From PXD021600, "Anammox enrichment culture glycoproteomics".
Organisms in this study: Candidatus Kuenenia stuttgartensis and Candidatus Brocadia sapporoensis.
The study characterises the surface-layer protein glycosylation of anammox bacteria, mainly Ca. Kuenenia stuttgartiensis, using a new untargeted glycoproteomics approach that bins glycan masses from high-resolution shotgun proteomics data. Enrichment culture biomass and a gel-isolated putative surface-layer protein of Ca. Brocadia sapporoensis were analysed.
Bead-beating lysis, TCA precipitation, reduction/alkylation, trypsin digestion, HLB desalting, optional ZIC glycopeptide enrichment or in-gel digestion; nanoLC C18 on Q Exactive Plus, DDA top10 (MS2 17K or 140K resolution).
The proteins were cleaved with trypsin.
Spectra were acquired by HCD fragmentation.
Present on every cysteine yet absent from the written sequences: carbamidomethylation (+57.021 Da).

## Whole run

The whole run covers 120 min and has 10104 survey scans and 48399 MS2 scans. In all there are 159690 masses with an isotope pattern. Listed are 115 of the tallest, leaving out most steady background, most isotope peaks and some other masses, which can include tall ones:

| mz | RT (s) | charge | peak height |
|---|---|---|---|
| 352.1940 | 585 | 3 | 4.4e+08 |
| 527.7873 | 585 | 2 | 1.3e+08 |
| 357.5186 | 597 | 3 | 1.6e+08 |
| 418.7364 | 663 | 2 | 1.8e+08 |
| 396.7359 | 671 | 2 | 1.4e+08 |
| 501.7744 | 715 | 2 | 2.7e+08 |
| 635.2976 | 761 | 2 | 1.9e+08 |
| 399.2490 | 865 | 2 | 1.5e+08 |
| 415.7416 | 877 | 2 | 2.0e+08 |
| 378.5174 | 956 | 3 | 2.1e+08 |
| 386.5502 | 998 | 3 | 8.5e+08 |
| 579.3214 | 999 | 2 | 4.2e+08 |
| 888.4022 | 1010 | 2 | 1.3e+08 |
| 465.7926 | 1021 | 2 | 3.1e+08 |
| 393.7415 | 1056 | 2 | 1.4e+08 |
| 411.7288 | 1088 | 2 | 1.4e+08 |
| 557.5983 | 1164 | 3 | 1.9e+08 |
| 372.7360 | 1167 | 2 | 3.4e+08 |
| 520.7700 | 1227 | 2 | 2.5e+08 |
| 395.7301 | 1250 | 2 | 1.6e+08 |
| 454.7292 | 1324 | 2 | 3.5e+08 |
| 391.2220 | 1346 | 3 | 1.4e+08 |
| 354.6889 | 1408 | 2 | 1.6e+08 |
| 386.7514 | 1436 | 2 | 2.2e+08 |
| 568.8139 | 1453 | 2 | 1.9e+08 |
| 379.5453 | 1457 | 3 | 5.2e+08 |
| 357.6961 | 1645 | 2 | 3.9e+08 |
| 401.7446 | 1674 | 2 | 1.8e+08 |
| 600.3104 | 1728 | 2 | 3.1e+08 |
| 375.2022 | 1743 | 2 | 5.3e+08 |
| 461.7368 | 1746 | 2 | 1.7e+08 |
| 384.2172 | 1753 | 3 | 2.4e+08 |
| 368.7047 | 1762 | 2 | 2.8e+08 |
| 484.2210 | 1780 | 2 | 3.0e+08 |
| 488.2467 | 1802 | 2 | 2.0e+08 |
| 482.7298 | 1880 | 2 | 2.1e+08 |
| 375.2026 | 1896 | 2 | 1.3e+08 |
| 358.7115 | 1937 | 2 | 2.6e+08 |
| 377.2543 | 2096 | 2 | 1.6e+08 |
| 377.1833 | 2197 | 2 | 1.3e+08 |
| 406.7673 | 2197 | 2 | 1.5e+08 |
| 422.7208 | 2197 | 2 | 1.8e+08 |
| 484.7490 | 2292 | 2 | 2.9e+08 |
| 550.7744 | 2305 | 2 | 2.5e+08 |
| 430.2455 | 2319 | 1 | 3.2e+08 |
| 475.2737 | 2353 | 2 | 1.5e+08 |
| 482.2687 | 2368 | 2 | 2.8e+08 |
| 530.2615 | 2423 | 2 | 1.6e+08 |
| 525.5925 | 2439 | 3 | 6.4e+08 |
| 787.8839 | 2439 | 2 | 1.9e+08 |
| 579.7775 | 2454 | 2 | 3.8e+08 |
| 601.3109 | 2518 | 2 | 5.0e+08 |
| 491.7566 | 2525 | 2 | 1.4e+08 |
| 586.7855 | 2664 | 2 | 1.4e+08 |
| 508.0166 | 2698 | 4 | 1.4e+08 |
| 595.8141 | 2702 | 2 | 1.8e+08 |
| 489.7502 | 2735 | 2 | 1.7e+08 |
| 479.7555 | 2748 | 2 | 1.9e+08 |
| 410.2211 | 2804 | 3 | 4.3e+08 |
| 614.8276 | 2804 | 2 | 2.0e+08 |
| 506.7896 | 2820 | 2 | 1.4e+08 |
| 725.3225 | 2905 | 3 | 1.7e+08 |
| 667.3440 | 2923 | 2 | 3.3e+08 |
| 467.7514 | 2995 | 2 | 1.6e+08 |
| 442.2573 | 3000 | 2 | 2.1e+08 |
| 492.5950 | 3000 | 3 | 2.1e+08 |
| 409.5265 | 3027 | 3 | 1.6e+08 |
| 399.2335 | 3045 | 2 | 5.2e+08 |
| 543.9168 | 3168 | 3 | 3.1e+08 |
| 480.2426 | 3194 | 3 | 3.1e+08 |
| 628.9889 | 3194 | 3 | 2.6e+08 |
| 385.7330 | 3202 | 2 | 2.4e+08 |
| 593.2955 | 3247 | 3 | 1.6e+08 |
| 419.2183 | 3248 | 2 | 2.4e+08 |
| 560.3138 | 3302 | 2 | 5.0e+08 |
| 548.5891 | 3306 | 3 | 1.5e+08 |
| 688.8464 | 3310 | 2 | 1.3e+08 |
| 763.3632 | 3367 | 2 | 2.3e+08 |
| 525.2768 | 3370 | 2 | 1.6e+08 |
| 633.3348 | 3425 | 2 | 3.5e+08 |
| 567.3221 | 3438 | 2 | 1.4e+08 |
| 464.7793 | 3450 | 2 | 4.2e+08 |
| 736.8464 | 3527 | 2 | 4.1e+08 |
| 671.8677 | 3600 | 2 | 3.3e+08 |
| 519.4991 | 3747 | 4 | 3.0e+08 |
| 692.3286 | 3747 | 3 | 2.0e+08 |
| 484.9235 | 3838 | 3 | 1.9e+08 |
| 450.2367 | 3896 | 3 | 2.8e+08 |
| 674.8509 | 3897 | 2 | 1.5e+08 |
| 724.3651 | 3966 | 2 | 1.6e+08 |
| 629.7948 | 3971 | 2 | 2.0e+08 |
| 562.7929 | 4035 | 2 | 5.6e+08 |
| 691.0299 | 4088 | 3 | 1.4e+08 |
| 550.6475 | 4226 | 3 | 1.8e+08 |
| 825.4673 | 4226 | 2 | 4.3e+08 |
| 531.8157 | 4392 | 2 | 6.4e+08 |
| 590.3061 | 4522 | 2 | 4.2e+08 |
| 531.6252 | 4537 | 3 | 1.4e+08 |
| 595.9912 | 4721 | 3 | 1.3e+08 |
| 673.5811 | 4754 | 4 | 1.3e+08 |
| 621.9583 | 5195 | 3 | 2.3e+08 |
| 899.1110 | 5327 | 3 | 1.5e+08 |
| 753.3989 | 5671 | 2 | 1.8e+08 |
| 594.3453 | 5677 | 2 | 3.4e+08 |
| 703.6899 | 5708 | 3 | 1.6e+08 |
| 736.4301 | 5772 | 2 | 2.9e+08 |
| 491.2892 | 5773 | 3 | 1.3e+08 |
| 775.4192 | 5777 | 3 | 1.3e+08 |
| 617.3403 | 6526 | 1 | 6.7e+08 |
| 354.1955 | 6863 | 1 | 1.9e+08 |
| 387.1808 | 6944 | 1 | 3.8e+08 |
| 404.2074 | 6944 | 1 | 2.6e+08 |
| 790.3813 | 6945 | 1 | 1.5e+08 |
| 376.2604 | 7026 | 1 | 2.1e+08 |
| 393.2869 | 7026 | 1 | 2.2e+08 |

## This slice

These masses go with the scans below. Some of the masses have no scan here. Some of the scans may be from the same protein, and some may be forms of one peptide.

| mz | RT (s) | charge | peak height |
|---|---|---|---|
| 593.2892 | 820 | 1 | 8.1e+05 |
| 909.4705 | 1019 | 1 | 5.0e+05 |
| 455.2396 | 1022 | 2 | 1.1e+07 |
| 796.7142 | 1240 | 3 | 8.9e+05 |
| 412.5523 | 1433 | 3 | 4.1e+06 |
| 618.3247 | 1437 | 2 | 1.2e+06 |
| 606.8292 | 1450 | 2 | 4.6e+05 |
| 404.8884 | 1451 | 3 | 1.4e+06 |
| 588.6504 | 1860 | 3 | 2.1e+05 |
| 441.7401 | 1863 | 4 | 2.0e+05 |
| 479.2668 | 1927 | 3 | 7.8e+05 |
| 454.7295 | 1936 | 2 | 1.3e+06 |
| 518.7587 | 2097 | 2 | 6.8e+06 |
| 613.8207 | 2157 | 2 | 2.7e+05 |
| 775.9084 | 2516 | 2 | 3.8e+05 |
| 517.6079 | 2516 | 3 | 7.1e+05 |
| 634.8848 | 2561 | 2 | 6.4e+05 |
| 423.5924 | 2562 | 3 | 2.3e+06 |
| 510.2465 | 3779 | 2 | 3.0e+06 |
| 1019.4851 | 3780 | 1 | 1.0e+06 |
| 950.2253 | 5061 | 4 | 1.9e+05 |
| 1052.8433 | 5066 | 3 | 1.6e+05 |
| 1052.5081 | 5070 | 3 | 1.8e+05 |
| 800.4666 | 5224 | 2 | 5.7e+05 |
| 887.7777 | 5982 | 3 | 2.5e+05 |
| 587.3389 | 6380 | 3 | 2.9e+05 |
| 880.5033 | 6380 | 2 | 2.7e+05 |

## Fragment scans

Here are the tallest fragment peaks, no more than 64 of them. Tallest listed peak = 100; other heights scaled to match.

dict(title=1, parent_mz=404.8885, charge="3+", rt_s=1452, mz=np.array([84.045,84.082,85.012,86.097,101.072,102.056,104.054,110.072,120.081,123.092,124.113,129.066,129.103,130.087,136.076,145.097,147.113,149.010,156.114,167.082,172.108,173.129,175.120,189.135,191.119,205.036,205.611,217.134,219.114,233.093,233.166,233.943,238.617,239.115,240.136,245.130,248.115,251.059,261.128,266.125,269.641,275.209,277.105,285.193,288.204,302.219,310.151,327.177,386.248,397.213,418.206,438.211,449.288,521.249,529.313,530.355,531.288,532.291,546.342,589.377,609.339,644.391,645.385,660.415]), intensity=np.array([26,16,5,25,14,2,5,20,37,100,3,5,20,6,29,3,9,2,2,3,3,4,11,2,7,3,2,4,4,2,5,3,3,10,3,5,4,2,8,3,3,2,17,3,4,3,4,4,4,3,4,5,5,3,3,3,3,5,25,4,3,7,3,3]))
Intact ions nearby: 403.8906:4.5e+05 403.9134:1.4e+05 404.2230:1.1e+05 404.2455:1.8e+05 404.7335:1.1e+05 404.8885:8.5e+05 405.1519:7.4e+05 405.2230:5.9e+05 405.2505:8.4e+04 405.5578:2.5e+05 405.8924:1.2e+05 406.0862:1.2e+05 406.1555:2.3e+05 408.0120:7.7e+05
Peptide: HTAQTQPFIR(me) 90%
Ion assignments: Imm-F 120.081; Imm-Q-NH3 84.045; Imm-L/I 86.097; y4+ 546.342; Imm-H 110.072; Imm-Q 101.072; b2+ 239.115; b5-H2O++ 261.128; y3+ 449.288; b4+ 438.211; b3+ 310.151; y4-NH3+ 529.313; y2-NH3+ 285.193; b5-H2O+ 521.249; y1-NH3+ 172.108; y2+ 302.219; y1+ 189.135

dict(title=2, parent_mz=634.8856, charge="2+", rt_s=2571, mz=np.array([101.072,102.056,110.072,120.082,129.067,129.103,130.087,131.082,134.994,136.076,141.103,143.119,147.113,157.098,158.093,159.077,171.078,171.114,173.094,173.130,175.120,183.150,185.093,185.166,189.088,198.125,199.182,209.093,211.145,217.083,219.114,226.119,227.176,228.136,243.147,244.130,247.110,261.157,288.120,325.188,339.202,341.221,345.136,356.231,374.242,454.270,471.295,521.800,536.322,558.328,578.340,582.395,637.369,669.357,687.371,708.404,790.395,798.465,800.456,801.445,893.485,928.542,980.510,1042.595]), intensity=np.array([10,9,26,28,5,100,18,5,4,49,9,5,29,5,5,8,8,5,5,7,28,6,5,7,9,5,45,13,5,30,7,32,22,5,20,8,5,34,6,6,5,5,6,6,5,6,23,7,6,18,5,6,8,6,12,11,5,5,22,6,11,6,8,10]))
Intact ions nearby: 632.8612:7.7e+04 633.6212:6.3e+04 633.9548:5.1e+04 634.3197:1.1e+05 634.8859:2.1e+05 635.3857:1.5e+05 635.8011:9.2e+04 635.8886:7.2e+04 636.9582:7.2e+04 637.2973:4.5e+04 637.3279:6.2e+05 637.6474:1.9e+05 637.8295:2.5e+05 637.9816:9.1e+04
Peptide: LLNKLESPLNK 99%
Ion assignments: y1-H2O+ 129.103; a2+ 199.182; y2+ 261.157; y1+ 147.113; y4+ 471.295; y7+ 800.456; b2+ 227.176; y2-H2O+ 243.147; y1-NH3+ 130.087; y5+ 558.328; y6+ 687.371; y9+ 1042.595; Imm-E 102.056; y2-NH3+ 244.130; y9++ 521.800; y3-H2O+ 356.231; y8+ 928.542; y6-H2O+ 669.357; b5+ 582.395; internal-PLN 325.188; y4-NH3+ 454.270; y3+ 374.242; y10++ 578.340; b3+ 341.221
Further peaks fit a co-eluting peptide: TDASGQATFTIR, 2+, precursor 634.32. Ions: y1+ 175.120; b2+ 217.083; b3+ 288.120; y4+ 536.322; y5+ 637.369; y6+ 708.404; y8+ 893.485

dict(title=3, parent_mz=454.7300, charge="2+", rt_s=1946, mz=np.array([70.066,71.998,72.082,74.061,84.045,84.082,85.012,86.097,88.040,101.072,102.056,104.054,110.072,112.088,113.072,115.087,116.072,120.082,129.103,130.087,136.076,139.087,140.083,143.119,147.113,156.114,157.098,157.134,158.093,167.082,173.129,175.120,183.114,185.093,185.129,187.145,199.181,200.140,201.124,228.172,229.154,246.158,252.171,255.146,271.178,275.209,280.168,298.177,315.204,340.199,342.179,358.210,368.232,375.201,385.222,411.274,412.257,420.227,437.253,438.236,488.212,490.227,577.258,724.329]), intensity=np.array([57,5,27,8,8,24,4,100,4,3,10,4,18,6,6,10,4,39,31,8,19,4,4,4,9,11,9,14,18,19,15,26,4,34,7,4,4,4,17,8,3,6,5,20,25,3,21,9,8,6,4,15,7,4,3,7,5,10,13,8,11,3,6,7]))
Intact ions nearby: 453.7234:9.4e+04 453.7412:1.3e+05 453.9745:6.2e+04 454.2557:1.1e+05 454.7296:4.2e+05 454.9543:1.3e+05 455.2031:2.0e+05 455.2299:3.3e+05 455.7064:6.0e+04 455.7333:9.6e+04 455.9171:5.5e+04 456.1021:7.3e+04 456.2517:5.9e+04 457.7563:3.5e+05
Peptide: LAFSDEAR 90%
Ion assignments: Imm-L/I 86.097; Imm-F 120.082; y1+ 175.120; y1-NH3+ 158.093; a2+ 157.134; Imm-E 102.056; Imm-E-H2O 84.045; y6+ 724.329; b2+ 185.129; y5+ 577.258; Imm-R-NH3 112.088; y2+ 246.158; y3+ 375.201; Imm-D 88.040; y4+ 490.227

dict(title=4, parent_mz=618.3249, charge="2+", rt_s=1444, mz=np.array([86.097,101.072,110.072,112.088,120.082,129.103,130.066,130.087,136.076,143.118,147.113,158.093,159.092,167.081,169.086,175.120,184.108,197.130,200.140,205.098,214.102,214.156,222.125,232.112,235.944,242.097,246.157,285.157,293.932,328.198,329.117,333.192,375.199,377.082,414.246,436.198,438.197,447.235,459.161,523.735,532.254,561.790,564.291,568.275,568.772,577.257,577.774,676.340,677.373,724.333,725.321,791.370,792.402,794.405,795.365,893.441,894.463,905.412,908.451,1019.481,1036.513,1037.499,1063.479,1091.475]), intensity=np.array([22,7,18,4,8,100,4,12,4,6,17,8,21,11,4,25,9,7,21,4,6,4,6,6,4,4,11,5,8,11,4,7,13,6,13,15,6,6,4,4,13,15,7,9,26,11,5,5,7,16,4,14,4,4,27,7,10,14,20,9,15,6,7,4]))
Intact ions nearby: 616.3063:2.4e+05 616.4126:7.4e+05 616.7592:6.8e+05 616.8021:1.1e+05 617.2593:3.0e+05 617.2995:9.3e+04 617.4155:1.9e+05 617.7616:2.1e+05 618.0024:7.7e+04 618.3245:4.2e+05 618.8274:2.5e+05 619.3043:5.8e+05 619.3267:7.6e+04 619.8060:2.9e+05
Against scan 3, this peptide measures about 327.19 Da heavier. Shared peaks include that scan's y1+, y2+, y3+, y5+ and y6+.
Peptide: AKQLAFSDEAR 99%
Ion assignments: y7+ 795.365; y1+ 175.120; Imm-L/I 86.097; b2+ 200.140; y8+ 908.451; y6+ 724.333; y9+ 1036.513; y3+ 375.199; b3+ 328.198; y5+ 577.257; y2+ 246.157; y9-NH3+ 1019.481; Imm-F 120.082; y1-NH3+ 158.093; Imm-Q 101.072; Imm-R-NH3 112.088
Further peaks fit a co-eluting peptide: DKRFEDNWK, 2+, precursor 619.30. Ions: y1+ 147.113; y2+ 333.192; y3+ 447.235; b5+ 676.340; b6+ 791.370; b7+ 905.412

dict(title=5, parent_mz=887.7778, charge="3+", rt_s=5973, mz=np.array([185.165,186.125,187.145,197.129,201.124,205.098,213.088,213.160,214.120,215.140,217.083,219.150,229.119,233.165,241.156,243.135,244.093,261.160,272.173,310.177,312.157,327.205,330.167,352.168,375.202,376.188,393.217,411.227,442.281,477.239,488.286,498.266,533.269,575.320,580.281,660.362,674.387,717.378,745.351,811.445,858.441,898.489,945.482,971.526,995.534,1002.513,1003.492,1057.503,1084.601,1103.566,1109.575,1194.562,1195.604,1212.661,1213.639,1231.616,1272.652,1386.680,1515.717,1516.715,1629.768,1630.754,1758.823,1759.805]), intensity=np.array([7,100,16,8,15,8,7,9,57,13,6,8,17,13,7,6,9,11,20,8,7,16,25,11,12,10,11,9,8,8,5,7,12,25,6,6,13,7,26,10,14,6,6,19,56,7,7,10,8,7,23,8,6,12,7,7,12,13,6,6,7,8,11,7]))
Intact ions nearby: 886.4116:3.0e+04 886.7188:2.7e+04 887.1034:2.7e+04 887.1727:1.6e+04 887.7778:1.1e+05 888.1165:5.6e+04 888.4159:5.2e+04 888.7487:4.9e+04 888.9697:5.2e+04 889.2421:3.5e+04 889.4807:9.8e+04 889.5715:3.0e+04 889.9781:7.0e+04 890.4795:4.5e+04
Peptide: NVITDLFVENENYNPSHVSLAER picked at isotope +1 98%
Ion assignments: a2+ 186.125; b2+ 214.120; y9+ 995.534; internal-ITD 330.167; y5+ 575.320; y10+ 1109.575; internal-DL 229.119; internal-IT-CO 187.145; b3+ 327.205; internal-SL 201.124; internal-LF-CO 233.165; internal-IT 215.140; y12+ 1386.680; y6+ 674.387; y3+ 375.202; y11+ 1272.652; y15+ 1758.823; internal-LF 261.160; y7+ 811.445; internal-DLF 376.188; b4-NH3+ 411.227; internal-VI 213.160; internal-EN 244.093; b3-NH3+ 310.177; internal-IT-H2O 197.129; internal-TDLF 477.239; internal-ITD-H2O 312.157; internal-VI-CO 185.165; y9++ 498.266; y14+ 1629.768; internal-TD 217.083; y13+ isotope 1516.715; y13+ 1515.717; y8+ 898.489; y4+ 488.286

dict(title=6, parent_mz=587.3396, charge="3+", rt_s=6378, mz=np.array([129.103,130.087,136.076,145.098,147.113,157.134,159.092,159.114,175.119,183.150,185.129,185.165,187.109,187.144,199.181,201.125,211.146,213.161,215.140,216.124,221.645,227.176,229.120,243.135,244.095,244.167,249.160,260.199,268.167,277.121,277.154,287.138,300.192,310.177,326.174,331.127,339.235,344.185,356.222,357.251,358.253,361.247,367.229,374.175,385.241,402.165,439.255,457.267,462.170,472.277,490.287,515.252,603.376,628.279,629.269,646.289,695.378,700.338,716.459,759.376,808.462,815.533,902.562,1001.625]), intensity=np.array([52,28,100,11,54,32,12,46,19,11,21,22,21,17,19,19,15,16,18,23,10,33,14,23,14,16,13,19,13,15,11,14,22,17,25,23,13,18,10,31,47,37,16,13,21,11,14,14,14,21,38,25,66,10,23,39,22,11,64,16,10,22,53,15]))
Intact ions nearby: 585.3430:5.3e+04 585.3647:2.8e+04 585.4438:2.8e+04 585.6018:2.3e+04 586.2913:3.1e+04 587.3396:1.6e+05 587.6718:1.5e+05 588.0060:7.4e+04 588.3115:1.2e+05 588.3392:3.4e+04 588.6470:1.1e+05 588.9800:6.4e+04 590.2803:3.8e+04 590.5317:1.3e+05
Peptide: LASNEMIVSVILETLK 99%
Ion assignments: y5+ 603.376; y6+ 716.459; y1+ 147.113; y8+ 902.562; y1-H2O+ 129.103; b6+ 646.289; y4+ 490.287; y3+ 361.247; a2+ 157.134; y1-NH3+ 130.087; b5+ 515.252; internal-LET-H2O 326.174; internal-SNE 331.127; b6-NH3+ 629.269; internal-IVS 300.192; y7+ 815.533; b2+ 185.129; y4-H2O+ 472.277; y2+ 260.199; internal-LET 344.185; a3+ 244.167; b7+ 759.376; y9+ 1001.625; internal-SNEM 462.170; internal-ILET 457.267; internal-EMI 374.175; internal-ASNE 402.165; b6-H2O+ 628.279; internal-ILE 356.222

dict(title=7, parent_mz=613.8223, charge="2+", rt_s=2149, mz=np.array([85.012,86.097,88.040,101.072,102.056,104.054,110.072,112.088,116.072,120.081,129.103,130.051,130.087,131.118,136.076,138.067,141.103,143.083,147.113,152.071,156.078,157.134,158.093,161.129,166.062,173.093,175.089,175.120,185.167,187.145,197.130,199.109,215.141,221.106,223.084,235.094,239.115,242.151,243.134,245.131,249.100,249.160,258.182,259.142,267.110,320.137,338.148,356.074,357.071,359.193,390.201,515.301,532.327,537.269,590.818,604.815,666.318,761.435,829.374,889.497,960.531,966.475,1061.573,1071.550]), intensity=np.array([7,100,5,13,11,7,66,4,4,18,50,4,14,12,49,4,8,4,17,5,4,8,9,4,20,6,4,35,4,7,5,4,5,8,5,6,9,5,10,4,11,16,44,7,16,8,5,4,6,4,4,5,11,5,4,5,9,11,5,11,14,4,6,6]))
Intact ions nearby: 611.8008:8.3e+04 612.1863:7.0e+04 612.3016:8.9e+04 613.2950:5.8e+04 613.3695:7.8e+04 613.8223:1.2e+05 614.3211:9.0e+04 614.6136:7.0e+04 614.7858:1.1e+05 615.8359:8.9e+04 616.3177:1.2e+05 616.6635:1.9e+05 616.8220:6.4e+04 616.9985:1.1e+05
Peptide: (fo)-HTAQTQPFIR 80% / something else 20%
Ion assignments: Imm-L/I 86.097; Imm-H 110.072; y1+ 175.120; b1+ 166.062; Imm-F 120.081; b2+ 267.110; y8+ 960.531; Imm-Q 101.072; b2-H2O+ 249.100; y4+ 532.327; y6+ 761.435; y7+ 889.497; a2+ 239.115; y1-NH3+ 158.093; b3-H2O+ 320.137; y9+ 1061.573; internal-TA 173.093; p-H2O++ 604.815; y4-NH3+ 515.301; b3+ 338.148; Imm-R-NH3 112.088; internal-PF 245.131; a1+ 138.067

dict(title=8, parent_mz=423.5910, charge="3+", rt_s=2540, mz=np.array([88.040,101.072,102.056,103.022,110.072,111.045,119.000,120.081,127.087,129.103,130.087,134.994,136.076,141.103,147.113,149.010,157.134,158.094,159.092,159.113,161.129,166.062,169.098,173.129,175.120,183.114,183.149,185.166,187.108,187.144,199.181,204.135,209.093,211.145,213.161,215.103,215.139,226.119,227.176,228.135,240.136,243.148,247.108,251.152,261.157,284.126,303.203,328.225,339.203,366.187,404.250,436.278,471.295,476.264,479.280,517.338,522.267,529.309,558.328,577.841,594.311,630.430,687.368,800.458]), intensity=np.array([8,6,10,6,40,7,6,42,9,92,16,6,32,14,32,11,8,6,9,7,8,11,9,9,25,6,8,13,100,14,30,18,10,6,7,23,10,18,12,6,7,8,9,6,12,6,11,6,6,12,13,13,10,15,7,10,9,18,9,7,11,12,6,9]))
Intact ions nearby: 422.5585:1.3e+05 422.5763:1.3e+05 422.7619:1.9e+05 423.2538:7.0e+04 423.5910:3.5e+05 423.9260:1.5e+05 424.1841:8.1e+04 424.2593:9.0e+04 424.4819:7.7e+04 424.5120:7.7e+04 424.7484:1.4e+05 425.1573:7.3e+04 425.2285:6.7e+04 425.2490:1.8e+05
Same neutral mass as scan 2, in a different charge state. Recurring here: scan 2's b2+, y1+, y2+, y4+, y5+, y6+ and y7+.
Peptide: LLNKLESPLNK 90%
Ion assignments: y1-H2O+ 129.103; y1+ 147.113; a2+ 199.181; y1-NH3+ 130.087; y2+ 261.157; b2+ 227.176; y4+ 471.295; Imm-E 102.056; y5+ 558.328; y7+ 800.458; y2-H2O+ 243.148; y6+ 687.368

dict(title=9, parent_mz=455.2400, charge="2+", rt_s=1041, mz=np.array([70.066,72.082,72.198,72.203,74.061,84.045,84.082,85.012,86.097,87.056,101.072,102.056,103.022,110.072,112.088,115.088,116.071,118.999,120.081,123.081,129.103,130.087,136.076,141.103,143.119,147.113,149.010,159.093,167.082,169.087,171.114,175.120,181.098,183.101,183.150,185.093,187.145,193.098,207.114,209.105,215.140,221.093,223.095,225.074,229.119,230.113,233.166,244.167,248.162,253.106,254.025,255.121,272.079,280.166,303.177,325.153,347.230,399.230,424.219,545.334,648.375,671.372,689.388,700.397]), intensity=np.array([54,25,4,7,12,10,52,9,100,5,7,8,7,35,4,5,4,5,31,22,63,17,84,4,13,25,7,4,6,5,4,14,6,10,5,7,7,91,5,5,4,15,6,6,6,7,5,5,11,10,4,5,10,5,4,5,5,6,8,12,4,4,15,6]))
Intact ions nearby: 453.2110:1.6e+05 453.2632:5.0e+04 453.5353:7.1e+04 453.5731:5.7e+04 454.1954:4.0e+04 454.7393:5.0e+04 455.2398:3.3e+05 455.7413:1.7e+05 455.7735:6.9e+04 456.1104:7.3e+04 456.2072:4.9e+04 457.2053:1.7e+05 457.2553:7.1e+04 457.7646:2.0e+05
Peptide: GYGSPTVTK 98%
Ion assignments: a2+ 193.098; Imm-Y 136.076; y1-H2O+ 129.103; Imm-P 70.066; Imm-K-NH3 84.082; y1+ 147.113; Imm-V 72.082; y1-NH3+ 130.087; y7+ 689.388; b2+ 221.093; Imm-T 74.061; y5+ 545.334; y2+ 248.162; y3+ 347.230; y7-H2O+ 671.372

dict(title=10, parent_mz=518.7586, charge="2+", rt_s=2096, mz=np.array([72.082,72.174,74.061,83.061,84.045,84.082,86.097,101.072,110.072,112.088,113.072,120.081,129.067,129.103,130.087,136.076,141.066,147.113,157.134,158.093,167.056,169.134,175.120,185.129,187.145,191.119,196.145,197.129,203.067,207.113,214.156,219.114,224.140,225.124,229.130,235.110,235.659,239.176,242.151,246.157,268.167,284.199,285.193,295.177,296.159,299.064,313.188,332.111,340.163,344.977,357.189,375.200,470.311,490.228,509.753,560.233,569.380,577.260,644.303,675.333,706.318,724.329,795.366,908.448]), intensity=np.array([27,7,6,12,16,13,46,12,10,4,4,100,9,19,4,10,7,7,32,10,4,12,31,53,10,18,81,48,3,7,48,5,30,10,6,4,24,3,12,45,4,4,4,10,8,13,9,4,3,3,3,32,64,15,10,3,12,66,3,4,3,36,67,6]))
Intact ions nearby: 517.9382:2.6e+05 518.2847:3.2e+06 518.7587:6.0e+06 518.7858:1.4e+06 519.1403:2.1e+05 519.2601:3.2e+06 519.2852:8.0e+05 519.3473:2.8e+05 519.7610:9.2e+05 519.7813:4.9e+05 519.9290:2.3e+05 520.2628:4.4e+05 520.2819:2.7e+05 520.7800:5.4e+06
Compared with scan 3, the neutral mass is about 128.06 Da heavier. Shared peaks include that scan's y1+, y2+, y3+, y4+, y5+ and y6+. Moved by the same mass: that scan's b2+ to 313.188 (b3+ here).
Peptide: QLAFSDEAR 99%
Ion assignments: Imm-F 120.081; y7+ 795.366; y5+ 577.260; internal-LA 185.129; a2+ 214.156; Imm-L/I 86.097; y2+ 246.157; y6+ 724.329; y3+ 375.200; internal-LA-CO 157.134; y1+ 175.120; b2-H2O+ 224.140; internal-AF-CO 191.119; Imm-E-H2O 84.045; y4+ 490.228; b2+ 242.151; a1+ 101.072; b3-H2O+ 295.177; y1-NH3+ 158.093; p-H2O++ 509.753; b2-NH3+ 225.124; b3+ 313.188; b3-NH3+ 296.159; internal-FS-CO 207.113; y2-NH3+ 229.130; y8+ 908.448; internal-AF 219.114; Imm-R-NH3 112.088; internal-SDE 332.111; a3+ 285.193; internal-FS 235.110; b6-H2O+ 644.303; y5-NH3+ 560.233; y3-H2O+ 357.189; y6-H2O+ 706.318; internal-SD 203.067

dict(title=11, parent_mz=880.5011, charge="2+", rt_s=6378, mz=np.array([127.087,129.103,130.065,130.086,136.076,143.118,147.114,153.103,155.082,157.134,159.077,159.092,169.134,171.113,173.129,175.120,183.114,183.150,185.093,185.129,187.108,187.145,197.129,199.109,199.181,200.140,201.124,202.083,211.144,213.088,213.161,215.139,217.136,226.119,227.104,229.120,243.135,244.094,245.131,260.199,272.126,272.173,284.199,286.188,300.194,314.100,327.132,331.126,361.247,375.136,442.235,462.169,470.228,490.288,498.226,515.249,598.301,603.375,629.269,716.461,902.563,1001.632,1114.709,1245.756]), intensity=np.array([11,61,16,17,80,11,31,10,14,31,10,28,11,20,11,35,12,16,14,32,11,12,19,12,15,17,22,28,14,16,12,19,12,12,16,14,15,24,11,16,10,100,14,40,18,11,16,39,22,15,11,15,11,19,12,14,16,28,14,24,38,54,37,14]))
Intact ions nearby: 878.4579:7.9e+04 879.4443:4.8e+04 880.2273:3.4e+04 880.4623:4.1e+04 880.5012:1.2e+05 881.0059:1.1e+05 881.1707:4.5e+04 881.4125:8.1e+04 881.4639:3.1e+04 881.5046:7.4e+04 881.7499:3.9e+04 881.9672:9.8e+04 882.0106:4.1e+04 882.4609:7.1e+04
Same neutral mass as scan 6, at another charge and at about the same time. Shared peaks include scan 6's y1+, y2+, y3+, y4+, y5+, y6+, y8+ and y9+.
Peptide: LASNEMIVSVILETLK 99%
Ion assignments: y1-H2O+ 129.103; y9+ 1001.632; internal-SNE 331.126; y8+ 902.563; y10+ 1114.709; b2+ 185.129; a2+ 157.134; y1+ 147.114; y5+ 603.375; y6+ 716.461; y3+ 361.247; y4+ 490.288; internal-IVS 300.194; y1-NH3+ 130.086; y2+ 260.199; internal-NEM 375.136; internal-SNEM 462.169; y11+ 1245.756; b5+ 515.249; b6-NH3+ 629.269; b5-NH3+ 498.226

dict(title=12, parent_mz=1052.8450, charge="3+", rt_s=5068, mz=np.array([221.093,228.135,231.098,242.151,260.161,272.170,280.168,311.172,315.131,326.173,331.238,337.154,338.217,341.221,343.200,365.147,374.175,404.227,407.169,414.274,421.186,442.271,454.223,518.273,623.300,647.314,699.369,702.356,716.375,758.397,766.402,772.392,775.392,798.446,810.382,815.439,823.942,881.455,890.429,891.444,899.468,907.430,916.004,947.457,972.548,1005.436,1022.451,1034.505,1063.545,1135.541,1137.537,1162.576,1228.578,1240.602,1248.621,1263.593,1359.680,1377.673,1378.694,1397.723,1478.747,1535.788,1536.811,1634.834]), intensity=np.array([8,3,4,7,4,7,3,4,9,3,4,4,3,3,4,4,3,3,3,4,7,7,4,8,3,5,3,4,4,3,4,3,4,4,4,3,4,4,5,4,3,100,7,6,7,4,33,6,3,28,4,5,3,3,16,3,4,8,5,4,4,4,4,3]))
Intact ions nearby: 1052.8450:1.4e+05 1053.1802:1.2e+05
Peptide: GYGSPTVTKDGVTVADETELIDPYENTGAR picked at isotope +1 90%
Ion assignments: y8+ 907.430; y9+ 1022.451; y10+ 1135.541; y11+ 1248.621; y12+ 1377.673; b2+ 221.093; y5+ 518.273; y6+ 647.314; b12+ 1162.576; y8++ 454.223; b4+ 365.147; internal-ET 231.098; a4+ 337.154; y9-NH3+ 1005.436; y7+ 810.382; y4+ 404.227; internal-IDP 326.173

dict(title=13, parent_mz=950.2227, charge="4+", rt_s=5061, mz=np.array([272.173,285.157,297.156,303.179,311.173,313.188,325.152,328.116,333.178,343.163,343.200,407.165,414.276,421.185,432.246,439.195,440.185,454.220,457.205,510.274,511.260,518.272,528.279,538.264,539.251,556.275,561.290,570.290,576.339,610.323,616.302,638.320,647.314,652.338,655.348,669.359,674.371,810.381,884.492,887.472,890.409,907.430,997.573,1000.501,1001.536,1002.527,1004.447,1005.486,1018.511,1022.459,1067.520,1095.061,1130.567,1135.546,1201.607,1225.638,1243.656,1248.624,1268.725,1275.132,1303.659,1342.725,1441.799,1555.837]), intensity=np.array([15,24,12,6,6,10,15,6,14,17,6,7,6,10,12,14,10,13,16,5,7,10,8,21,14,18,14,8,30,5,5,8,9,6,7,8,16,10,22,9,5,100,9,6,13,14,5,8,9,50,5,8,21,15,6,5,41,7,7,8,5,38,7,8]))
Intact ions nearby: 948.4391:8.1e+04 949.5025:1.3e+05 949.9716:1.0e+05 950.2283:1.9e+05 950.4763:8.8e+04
Peptide: N(deam)AVLDKGYGSPTVTKDGVTVADETELIDPYENTGAR picked at isotope +1 70% / NAVLDKGYGSPTVTKDGVTVADETELIDPYENTGAR picked at isotope +2 20%
Ion assignments for the first candidate: y8+ 907.430; y9+ 1022.459; internal-GSPT 343.163; y10+ 1135.546; b20++ 1002.527; y8++ 454.220; y5+ 518.272; y7+ 810.381; y6+ 647.314; b25++ 1275.132; y11+ 1248.624; b24-H2O++ 1201.607; y3+ 303.179; b13++ 652.338; b13+ 1303.659; y9-H2O+ 1004.447; y8-NH3+ 890.409; y11-NH3++ 616.302

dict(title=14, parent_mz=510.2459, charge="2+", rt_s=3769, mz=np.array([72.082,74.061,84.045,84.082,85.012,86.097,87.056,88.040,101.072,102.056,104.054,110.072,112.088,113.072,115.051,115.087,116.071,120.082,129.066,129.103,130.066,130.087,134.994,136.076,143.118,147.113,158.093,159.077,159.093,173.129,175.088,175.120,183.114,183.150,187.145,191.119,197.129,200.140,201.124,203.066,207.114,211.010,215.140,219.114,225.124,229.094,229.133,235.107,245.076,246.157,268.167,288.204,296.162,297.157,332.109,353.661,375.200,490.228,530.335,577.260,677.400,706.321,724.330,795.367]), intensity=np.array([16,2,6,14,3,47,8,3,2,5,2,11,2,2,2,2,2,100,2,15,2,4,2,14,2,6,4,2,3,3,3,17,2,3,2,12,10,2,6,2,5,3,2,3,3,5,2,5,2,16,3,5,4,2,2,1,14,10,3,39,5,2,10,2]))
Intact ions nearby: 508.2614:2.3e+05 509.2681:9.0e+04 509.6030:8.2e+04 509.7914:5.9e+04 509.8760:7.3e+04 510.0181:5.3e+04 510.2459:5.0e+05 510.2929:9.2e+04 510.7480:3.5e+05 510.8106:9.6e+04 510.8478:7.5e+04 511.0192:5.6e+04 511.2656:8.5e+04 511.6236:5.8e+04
Relative to scan 10, this peptide measures about 17.03 Da lighter. The peaks in common include that scan's y1+, y2+, y3+, y4+, y5+, y6+ and y7+. Moved by the same mass: scan 10's b2+ to 225.124, b3+ to 296.162.
Peptide: (pyro)-QLAFSDEAR 99%
Ion assignments: Imm-F 120.082; Imm-L/I 86.097; y5+ 577.260; y1+ 175.120; y2+ 246.157; y3+ 375.200; internal-AF-CO 191.119; a2+ 197.129; y6+ 724.330; y4+ 490.228; a1+ 84.045; Imm-E 102.056; b2-H2O+ 207.114; internal-FS 235.107; b3+ 296.162; y1-NH3+ 158.093; a3+ 268.167; Imm-D 88.040; b2+ 225.124; internal-AF 219.114; y7+ 795.367; Imm-Q 101.072; Imm-R-NH3 112.088; internal-SDE 332.109; internal-SD 203.066; y2-NH3+ 229.133; internal-DE 245.076; y6-H2O+ 706.321; y6-H2O++ 353.661

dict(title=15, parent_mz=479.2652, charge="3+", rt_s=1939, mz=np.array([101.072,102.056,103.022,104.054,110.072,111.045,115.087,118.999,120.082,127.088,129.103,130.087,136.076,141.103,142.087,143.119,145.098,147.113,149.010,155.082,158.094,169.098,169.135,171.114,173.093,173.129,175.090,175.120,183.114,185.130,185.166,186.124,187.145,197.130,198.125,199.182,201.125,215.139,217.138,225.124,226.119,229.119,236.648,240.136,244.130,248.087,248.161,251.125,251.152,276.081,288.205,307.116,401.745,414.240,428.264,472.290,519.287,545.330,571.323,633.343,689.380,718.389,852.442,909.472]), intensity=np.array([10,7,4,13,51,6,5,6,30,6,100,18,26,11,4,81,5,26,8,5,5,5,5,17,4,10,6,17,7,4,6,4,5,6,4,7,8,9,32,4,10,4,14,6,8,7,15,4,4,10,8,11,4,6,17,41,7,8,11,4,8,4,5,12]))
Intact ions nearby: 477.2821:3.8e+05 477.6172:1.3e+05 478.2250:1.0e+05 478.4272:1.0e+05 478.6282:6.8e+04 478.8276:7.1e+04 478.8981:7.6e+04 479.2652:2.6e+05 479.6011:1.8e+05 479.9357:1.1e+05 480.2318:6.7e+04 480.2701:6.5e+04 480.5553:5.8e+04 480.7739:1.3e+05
Against scan 9, this peptide measures about 526.31 Da heavier. Shared peaks include scan 9's y1+, y2+, y5+ and y7+.
Peptide: AVLDKGYGSPTVTK 99%
Ion assignments: y1-H2O+ 129.103; a2+ 143.119; Imm-Y 136.076; y1+ 147.113; y1-NH3+ 130.087; b2+ 171.114; y2+ 248.161; y9+ 909.472; y7+ 689.380; y5+ 545.330; y10++ 519.287; y8+ 852.442; y12++ 633.343

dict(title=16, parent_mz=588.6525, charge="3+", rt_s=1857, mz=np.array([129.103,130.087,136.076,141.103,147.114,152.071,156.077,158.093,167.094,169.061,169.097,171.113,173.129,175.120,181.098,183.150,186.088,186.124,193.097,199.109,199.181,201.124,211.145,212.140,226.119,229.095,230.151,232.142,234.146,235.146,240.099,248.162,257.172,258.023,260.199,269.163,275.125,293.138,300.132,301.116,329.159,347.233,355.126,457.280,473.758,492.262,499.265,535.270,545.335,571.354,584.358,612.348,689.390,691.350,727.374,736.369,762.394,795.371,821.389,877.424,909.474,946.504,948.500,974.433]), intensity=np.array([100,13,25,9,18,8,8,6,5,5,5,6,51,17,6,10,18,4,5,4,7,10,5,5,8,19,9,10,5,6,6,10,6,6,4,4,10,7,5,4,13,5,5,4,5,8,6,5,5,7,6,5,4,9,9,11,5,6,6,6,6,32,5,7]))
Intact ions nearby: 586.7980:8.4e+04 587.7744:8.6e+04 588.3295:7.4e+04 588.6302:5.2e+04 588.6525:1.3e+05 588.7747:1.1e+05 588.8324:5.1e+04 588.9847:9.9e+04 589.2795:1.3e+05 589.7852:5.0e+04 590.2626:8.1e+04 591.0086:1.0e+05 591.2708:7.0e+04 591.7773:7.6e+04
Against scan 15, this peptide measures about 328.16 Da heavier. Shared peaks include that scan's y1+, y2+, y5+, y7+ and y9+. Shifted by that mass: that scan's b2+ to 499.265 (b5+ here).
Peptide: GRN(deam)AVLDKGYGSPTVTK 98%
Ion assignments: y1-H2O+ 129.103; Imm-Y 136.076; y1+ 147.114; b3+ 329.159; y1-NH3+ 130.087; y2+ 248.162; b7+ 727.374; y2-H2O+ 230.151; b3-H2O++ 156.077; b5+ 499.265; a6+ 584.358; y9+ 909.474; y3+ 347.233; b6+ 612.348; y5+ 545.335; y7+ 689.390

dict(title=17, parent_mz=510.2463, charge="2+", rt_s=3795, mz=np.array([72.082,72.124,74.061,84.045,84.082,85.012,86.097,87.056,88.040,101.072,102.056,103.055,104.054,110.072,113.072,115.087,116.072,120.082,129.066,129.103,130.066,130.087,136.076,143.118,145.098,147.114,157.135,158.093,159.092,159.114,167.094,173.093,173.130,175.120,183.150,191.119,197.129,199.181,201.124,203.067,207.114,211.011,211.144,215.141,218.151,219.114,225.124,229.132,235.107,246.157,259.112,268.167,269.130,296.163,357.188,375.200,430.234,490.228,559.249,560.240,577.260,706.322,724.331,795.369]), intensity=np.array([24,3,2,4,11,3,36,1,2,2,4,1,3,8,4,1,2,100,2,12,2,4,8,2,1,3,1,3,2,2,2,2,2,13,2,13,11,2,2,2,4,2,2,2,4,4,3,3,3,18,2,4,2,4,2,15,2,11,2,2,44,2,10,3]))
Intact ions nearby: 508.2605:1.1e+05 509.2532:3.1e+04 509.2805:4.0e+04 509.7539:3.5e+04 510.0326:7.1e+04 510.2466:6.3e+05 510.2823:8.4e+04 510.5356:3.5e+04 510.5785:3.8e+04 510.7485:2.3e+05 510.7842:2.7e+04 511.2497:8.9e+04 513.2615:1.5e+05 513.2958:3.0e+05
The same precursor as scan 14 and at about the same time. The peaks in common include scan 14's b3+, y1+, y2+, y3+, y4+, y5+, y6+ and y7+.
Peptide: (pyro)-QLAFSDEAR 99%
Ion assignments: Imm-F 120.082; y5+ 577.260; Imm-L/I 86.097; y2+ 246.157; y3+ 375.200; y1+ 175.120; internal-AF-CO 191.119; y4+ 490.228; a2+ 197.129; y6+ 724.331; a1+ 84.045; Imm-E 102.056; b3+ 296.163; b2-H2O+ 207.114; a3+ 268.167; internal-AF 219.114; b2+ 225.124; y2-NH3+ 229.132; y7+ 795.369; internal-FS 235.107; y1-NH3+ 158.093; y6-H2O+ 706.322; y3-H2O+ 357.188; internal-SD 203.067; y5-H2O+ 559.249; Imm-D 88.040; Imm-Q 101.072

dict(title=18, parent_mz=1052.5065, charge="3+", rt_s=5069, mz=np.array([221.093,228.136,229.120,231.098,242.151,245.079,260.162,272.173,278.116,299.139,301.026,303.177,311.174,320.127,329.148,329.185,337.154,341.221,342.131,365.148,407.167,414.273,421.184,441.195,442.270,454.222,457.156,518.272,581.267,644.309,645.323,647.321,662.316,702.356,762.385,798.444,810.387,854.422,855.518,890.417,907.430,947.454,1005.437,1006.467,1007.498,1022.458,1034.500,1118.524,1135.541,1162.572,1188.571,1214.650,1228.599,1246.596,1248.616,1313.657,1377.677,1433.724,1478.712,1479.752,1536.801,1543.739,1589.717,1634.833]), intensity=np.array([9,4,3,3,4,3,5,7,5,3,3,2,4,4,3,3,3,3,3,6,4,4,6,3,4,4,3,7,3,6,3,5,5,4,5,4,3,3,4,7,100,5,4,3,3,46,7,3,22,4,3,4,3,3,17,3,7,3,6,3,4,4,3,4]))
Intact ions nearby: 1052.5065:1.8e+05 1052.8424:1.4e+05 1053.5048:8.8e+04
Peptide: GYGSPTVTKDGVTVADETELIDPYENTGAR 99%
Ion assignments: y8+ 907.430; y9+ 1022.458; y10+ 1135.541; y11+ 1248.616; b2+ 221.093; y12+ 1377.677; y8-NH3+ 890.417; y5+ 518.272; y13+ 1478.712; b4+ 365.148; b7-H2O+ 644.309; b7+ 662.316; y6+ 647.321; b3+ 278.116; y8++ 454.222; b12+ 1162.572; y9-NH3+ 1005.437; internal-ET 231.098; y7+ 810.387; internal-DE 245.079; b15+ 1433.724; y10-NH3+ 1118.524; y22-NH3++ 1188.571; y14-H2O+ 1589.717; b10+ 1006.467; internal-ID 229.120; b13-NH3+ 1246.596; a4+ 337.154; y3+ 303.177

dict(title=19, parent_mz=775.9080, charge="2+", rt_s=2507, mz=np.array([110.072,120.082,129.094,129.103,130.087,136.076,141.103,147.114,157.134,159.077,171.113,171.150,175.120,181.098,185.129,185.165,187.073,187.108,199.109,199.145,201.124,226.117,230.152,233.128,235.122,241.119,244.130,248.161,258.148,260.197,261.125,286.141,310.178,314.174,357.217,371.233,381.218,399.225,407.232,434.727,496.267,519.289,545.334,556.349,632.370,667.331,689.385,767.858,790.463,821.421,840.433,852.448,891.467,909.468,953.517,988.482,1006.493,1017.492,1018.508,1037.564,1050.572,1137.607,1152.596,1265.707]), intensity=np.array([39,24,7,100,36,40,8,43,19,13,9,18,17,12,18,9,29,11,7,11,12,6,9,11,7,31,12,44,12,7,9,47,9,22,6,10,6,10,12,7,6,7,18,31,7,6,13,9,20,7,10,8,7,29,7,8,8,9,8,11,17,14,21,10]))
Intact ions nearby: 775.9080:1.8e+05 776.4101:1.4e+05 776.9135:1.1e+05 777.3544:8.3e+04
Compared with scan 16, this peptide measures about 213.13 Da lighter. The peaks in common include that scan's y1+, y2+, y5+, y7+ and y9+.
Peptide: N(deam)AVLDKGYGSPTVTK 98%
Ion assignments: y1-H2O+ 129.103; b3+ 286.141; y2+ 248.161; y1+ 147.114; Imm-Y 136.076; y1-NH3+ 130.087; y9+ 909.468; b2+ 187.073; y11+ 1152.596; y5+ 545.334; a2+ 159.077; y7+ 689.385; internal-TV 201.124; internal-DK 244.130; a3+ 258.148; internal-PT-H2O 181.098; y10+ 1037.564; a4+ 371.233; b4+ 399.225; internal-AV 171.113; y2-H2O+ 230.152; b10+ 1006.493; b10-H2O+ 988.482; y8+ 852.448; y10++ 519.289; y9-H2O+ 891.467; y6+ 632.370; internal-PT 199.109; internal-LDK 357.217; b4-H2O+ 381.218

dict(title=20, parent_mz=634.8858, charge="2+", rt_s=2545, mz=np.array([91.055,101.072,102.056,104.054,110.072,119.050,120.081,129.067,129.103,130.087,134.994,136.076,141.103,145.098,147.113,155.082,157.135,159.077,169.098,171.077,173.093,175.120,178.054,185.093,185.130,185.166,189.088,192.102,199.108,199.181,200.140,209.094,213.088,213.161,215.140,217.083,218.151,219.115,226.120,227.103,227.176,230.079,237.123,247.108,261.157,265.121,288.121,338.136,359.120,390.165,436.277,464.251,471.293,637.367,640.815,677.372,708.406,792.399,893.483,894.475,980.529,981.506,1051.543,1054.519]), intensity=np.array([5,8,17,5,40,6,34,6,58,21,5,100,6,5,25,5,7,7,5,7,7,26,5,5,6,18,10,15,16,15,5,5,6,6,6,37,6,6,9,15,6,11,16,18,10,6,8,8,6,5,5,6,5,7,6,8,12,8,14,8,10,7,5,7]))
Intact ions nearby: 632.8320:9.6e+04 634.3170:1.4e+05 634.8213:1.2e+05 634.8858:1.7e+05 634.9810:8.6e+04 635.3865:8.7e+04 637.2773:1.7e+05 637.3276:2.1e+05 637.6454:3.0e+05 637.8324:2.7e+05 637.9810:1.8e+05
The same precursor as scan 2 and at about the same time. Recurring here: that scan's b2+, y1+, y2+ and y4+.
Peptide: LLNKLESPLNK 90%
Ion assignments: y1-H2O+ 129.103; y1+ 147.113; y1-NH3+ 130.087; Imm-E 102.056; a2+ 199.181; y2+ 261.157; b2+ 227.176; y4+ 471.293
Further peaks fit a co-eluting peptide: TDASGQATFTIR, 2+, precursor 634.32. Ions: y1+ 175.120; b2+ 217.083; b3+ 288.121; y5+ 637.367; y6+ 708.406; y8+ 893.483

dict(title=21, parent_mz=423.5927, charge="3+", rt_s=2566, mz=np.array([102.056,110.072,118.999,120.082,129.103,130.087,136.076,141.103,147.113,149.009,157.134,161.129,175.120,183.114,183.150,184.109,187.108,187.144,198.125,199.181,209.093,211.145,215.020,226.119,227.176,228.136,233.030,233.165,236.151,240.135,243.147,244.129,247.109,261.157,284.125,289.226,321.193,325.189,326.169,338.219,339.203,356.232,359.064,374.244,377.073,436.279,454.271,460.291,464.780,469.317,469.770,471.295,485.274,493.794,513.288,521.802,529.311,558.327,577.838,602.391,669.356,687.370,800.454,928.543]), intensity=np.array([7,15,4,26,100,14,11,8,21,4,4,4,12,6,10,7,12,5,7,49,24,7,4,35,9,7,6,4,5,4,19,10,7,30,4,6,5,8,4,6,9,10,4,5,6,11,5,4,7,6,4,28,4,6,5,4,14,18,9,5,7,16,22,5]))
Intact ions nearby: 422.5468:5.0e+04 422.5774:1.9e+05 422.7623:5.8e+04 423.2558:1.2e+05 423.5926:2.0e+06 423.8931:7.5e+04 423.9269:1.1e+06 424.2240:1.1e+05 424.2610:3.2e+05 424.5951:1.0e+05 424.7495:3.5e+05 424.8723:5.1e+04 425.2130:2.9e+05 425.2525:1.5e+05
Same neutral mass as scan 2, at another charge and at about the same time. Shared peaks include scan 2's y2+, y3+, y4+, y5+, y6+, y7+, y8+ and y9++.
Peptide: LLNKLESPLNK 99%
Ion assignments: y1-H2O+ 129.103; a2+ 199.181; y2+ 261.157; y4+ 471.295; y7+ 800.454; y1+ 147.113; y2-H2O+ 243.147; y5+ 558.327; y6+ 687.370; y1-NH3+ 130.087; y3-H2O+ 356.232; y2-NH3+ 244.129; b2+ 227.176; internal-PLN 325.189; y8++ 464.780; Imm-E 102.056; y6-H2O+ 669.356; b4+ 469.317; y3+ 374.244; y4++ 236.151; y4-NH3+ 454.271; y8+ 928.543; y9-NH3++ 513.288; y9++ 521.802; internal-NKLE 485.274

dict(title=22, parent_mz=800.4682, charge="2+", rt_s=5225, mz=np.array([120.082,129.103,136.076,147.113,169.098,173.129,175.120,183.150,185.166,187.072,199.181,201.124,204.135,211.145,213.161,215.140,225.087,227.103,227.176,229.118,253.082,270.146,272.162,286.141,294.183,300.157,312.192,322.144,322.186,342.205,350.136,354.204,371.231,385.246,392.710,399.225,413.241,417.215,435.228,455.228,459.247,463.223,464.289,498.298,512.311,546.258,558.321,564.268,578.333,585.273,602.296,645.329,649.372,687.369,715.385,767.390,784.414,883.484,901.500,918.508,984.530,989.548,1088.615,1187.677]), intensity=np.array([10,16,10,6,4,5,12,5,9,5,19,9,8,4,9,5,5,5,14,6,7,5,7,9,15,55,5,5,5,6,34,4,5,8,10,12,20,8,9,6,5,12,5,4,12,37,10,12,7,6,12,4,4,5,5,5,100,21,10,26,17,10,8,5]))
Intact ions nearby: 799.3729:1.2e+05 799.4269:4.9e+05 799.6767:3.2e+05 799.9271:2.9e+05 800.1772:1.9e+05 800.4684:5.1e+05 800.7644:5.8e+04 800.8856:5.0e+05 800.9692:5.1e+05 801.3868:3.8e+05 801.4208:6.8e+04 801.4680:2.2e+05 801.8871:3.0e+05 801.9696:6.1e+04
Peptide: ADLIVVAPATANFIGK 80% / ADLLVVAPATANFIGK 10%
Ion assignments for the first candidate: b3+ 300.157; y9+ 918.508; b4+ 413.241; y1-H2O+ 129.103; b5+ 512.311; internal-PATANF 602.296; y10+ 989.548; Imm-F 120.082; y11+ 1088.615; a4+ 385.246; y2+ 204.135; a3+ 272.162; y5+ 578.333; y1+ 147.113; internal-PATAN 455.228; internal-DLI 342.205; b2+ 187.072; y12+ 1187.677; internal-PAT 270.146; y4+ 464.289; y6+ 649.372

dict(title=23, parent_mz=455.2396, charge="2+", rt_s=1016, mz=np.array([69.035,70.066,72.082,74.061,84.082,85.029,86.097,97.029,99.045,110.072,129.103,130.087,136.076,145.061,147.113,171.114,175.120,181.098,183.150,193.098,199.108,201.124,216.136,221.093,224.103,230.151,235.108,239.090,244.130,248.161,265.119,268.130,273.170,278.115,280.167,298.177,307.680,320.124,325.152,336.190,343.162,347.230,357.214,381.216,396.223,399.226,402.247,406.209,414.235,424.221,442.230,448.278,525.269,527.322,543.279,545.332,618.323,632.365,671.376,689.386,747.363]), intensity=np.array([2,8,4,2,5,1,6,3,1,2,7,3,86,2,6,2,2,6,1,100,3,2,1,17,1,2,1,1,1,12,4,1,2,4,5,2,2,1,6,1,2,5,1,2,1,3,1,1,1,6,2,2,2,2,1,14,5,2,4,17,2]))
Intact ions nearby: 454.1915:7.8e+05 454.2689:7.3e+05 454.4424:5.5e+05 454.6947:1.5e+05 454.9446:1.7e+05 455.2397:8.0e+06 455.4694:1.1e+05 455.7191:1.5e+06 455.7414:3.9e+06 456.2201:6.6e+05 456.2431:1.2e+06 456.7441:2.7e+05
The same precursor as scan 9 and at about the same time. Recurring here: scan 9's b2+, y1+, y2+, y3+, y5+ and y7+.
Peptide: GYGSPTVTK 99%
Ion assignments: a2+ 193.098; Imm-Y 136.076; b2+ 221.093; y7+ 689.386; y5+ 545.332; y2+ 248.161; Imm-P 70.066; y1-H2O+ 129.103; y1+ 147.113; internal-PT-H2O 181.098; y3+ 347.230; Imm-K-NH3 84.082; internal-PTV-H2O 280.167; Imm-V 72.082; y7-H2O+ 671.376; b3+ 278.115; internal-PT 199.108; internal-PTVT 399.226; y1-NH3+ 130.087; y2-H2O+ 230.151; Imm-T 74.061; internal-GSPT 343.162; internal-GS 145.061; y6+ 632.365; y6-H2O++ 307.680; internal-PTV 298.177; y5++ 273.170; internal-PT-CO 171.114; y4+ 448.278; y5-H2O+ 527.322; internal-TV 201.124; y7-H2O++ 336.190

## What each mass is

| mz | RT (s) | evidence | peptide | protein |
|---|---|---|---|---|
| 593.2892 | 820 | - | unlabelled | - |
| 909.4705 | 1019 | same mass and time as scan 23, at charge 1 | GYGSPTVTK | Chaperonin GroEL (A0A2C9CFG1) |
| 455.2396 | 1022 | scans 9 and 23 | GYGSPTVTK | Chaperonin GroEL (A0A2C9CFG1) |
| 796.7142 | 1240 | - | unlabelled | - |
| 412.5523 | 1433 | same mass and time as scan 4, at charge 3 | AKQLAFSDEAR | Chaperonin GroEL (A0A2C9CFG1) |
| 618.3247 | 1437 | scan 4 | AKQLAFSDEAR | Chaperonin GroEL (A0A2C9CFG1) |
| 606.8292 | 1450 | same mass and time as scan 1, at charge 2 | HTAQTQPFIR(me) | NqrB |
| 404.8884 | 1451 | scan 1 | HTAQTQPFIR(me) | NqrB |
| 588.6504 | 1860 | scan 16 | GRN(deam)AVLDKGYGSPTVTK | Chaperonin GroEL (A0A2C9CFG1) |
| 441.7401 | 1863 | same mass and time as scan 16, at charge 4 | GRN(deam)AVLDKGYGSPTVTK | Chaperonin GroEL (A0A2C9CFG1) |
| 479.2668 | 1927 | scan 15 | AVLDKGYGSPTVTK | Chaperonin GroEL (A0A2C9CFG1) |
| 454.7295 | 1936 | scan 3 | LAFSDEAR | Chaperonin GroEL (A0A2C9CFG1) |
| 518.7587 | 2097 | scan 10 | QLAFSDEAR | Chaperonin GroEL (A0A2C9CFG1) |
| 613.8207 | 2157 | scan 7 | (fo)-HTAQTQPFIR (uncertain) | NqrB, if the peptide is right |
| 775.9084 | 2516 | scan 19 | N(deam)AVLDKGYGSPTVTK | Chaperonin GroEL (A0A2C9CFG1) |
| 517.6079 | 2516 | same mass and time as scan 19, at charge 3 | N(deam)AVLDKGYGSPTVTK | Chaperonin GroEL (A0A2C9CFG1) |
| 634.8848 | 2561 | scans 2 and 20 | LLNKLESPLNK | NqrB |
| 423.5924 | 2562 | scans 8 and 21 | LLNKLESPLNK | NqrB |
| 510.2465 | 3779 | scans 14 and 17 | (pyro)-QLAFSDEAR | Chaperonin GroEL (A0A2C9CFG1) |
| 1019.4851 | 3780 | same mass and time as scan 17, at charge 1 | (pyro)-QLAFSDEAR | Chaperonin GroEL (A0A2C9CFG1) |
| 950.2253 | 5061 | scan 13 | N(deam)AVLDKGYGSPTVTKDGVTVADETELIDPYENTGAR picked at isotope +1 (uncertain) | Chaperonin GroEL (A0A2C9CFG1) |
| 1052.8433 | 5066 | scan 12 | GYGSPTVTKDGVTVADETELIDPYENTGAR picked at isotope +1 | Chaperonin GroEL (A0A2C9CFG1) |
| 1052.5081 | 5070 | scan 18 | GYGSPTVTKDGVTVADETELIDPYENTGAR | Chaperonin GroEL (A0A2C9CFG1) |
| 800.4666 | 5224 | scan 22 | ADLIVVAPATANFIGK (I or L uncertain) | Putative 4-phosphopantotheoylcysteine decarboxylase (Q1Q4T2) |
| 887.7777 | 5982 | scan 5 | NVITDLFVENENYNPSHVSLAER picked at isotope +1 | Putative 4-phosphopantotheoylcysteine decarboxylase (Q1Q4T2) |
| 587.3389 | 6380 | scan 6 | LASNEMIVSVILETLK | Putative 4-phosphopantotheoylcysteine decarboxylase (Q1Q4T2) |
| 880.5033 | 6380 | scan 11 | LASNEMIVSVILETLK | Putative 4-phosphopantotheoylcysteine decarboxylase (Q1Q4T2) |

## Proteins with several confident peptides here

- Scans 1, 2, 8, 20 and 21: 2 peptides of Electron transport complex protein RnfD (NqrB, Q1Q257, Kuenenia stuttgartiensis). These scans cover residues 4-14 and 49-58 of its 367 residues. Scan 7 may belong here too.
- Scans 3, 4, 9, 10, 12, 13, 14, 15, 16, 17, 18, 19 and 23: 9 peptides of Chaperonin GroEL (groEL_3, A0A2C9CFG1, Kuenenia stuttgartiensis). These scans cover residues 2-12 and 34-71 of its 556 residues.
- Scans 5, 6, 11 and 22: 3 peptides of Putative 4-phosphopantotheoylcysteine decarboxylase (KsCSTR_32070, Q1Q4T2, Kuenenia stuttgartiensis). These scans cover residues 56-94 and 163-178 of its 180 residues.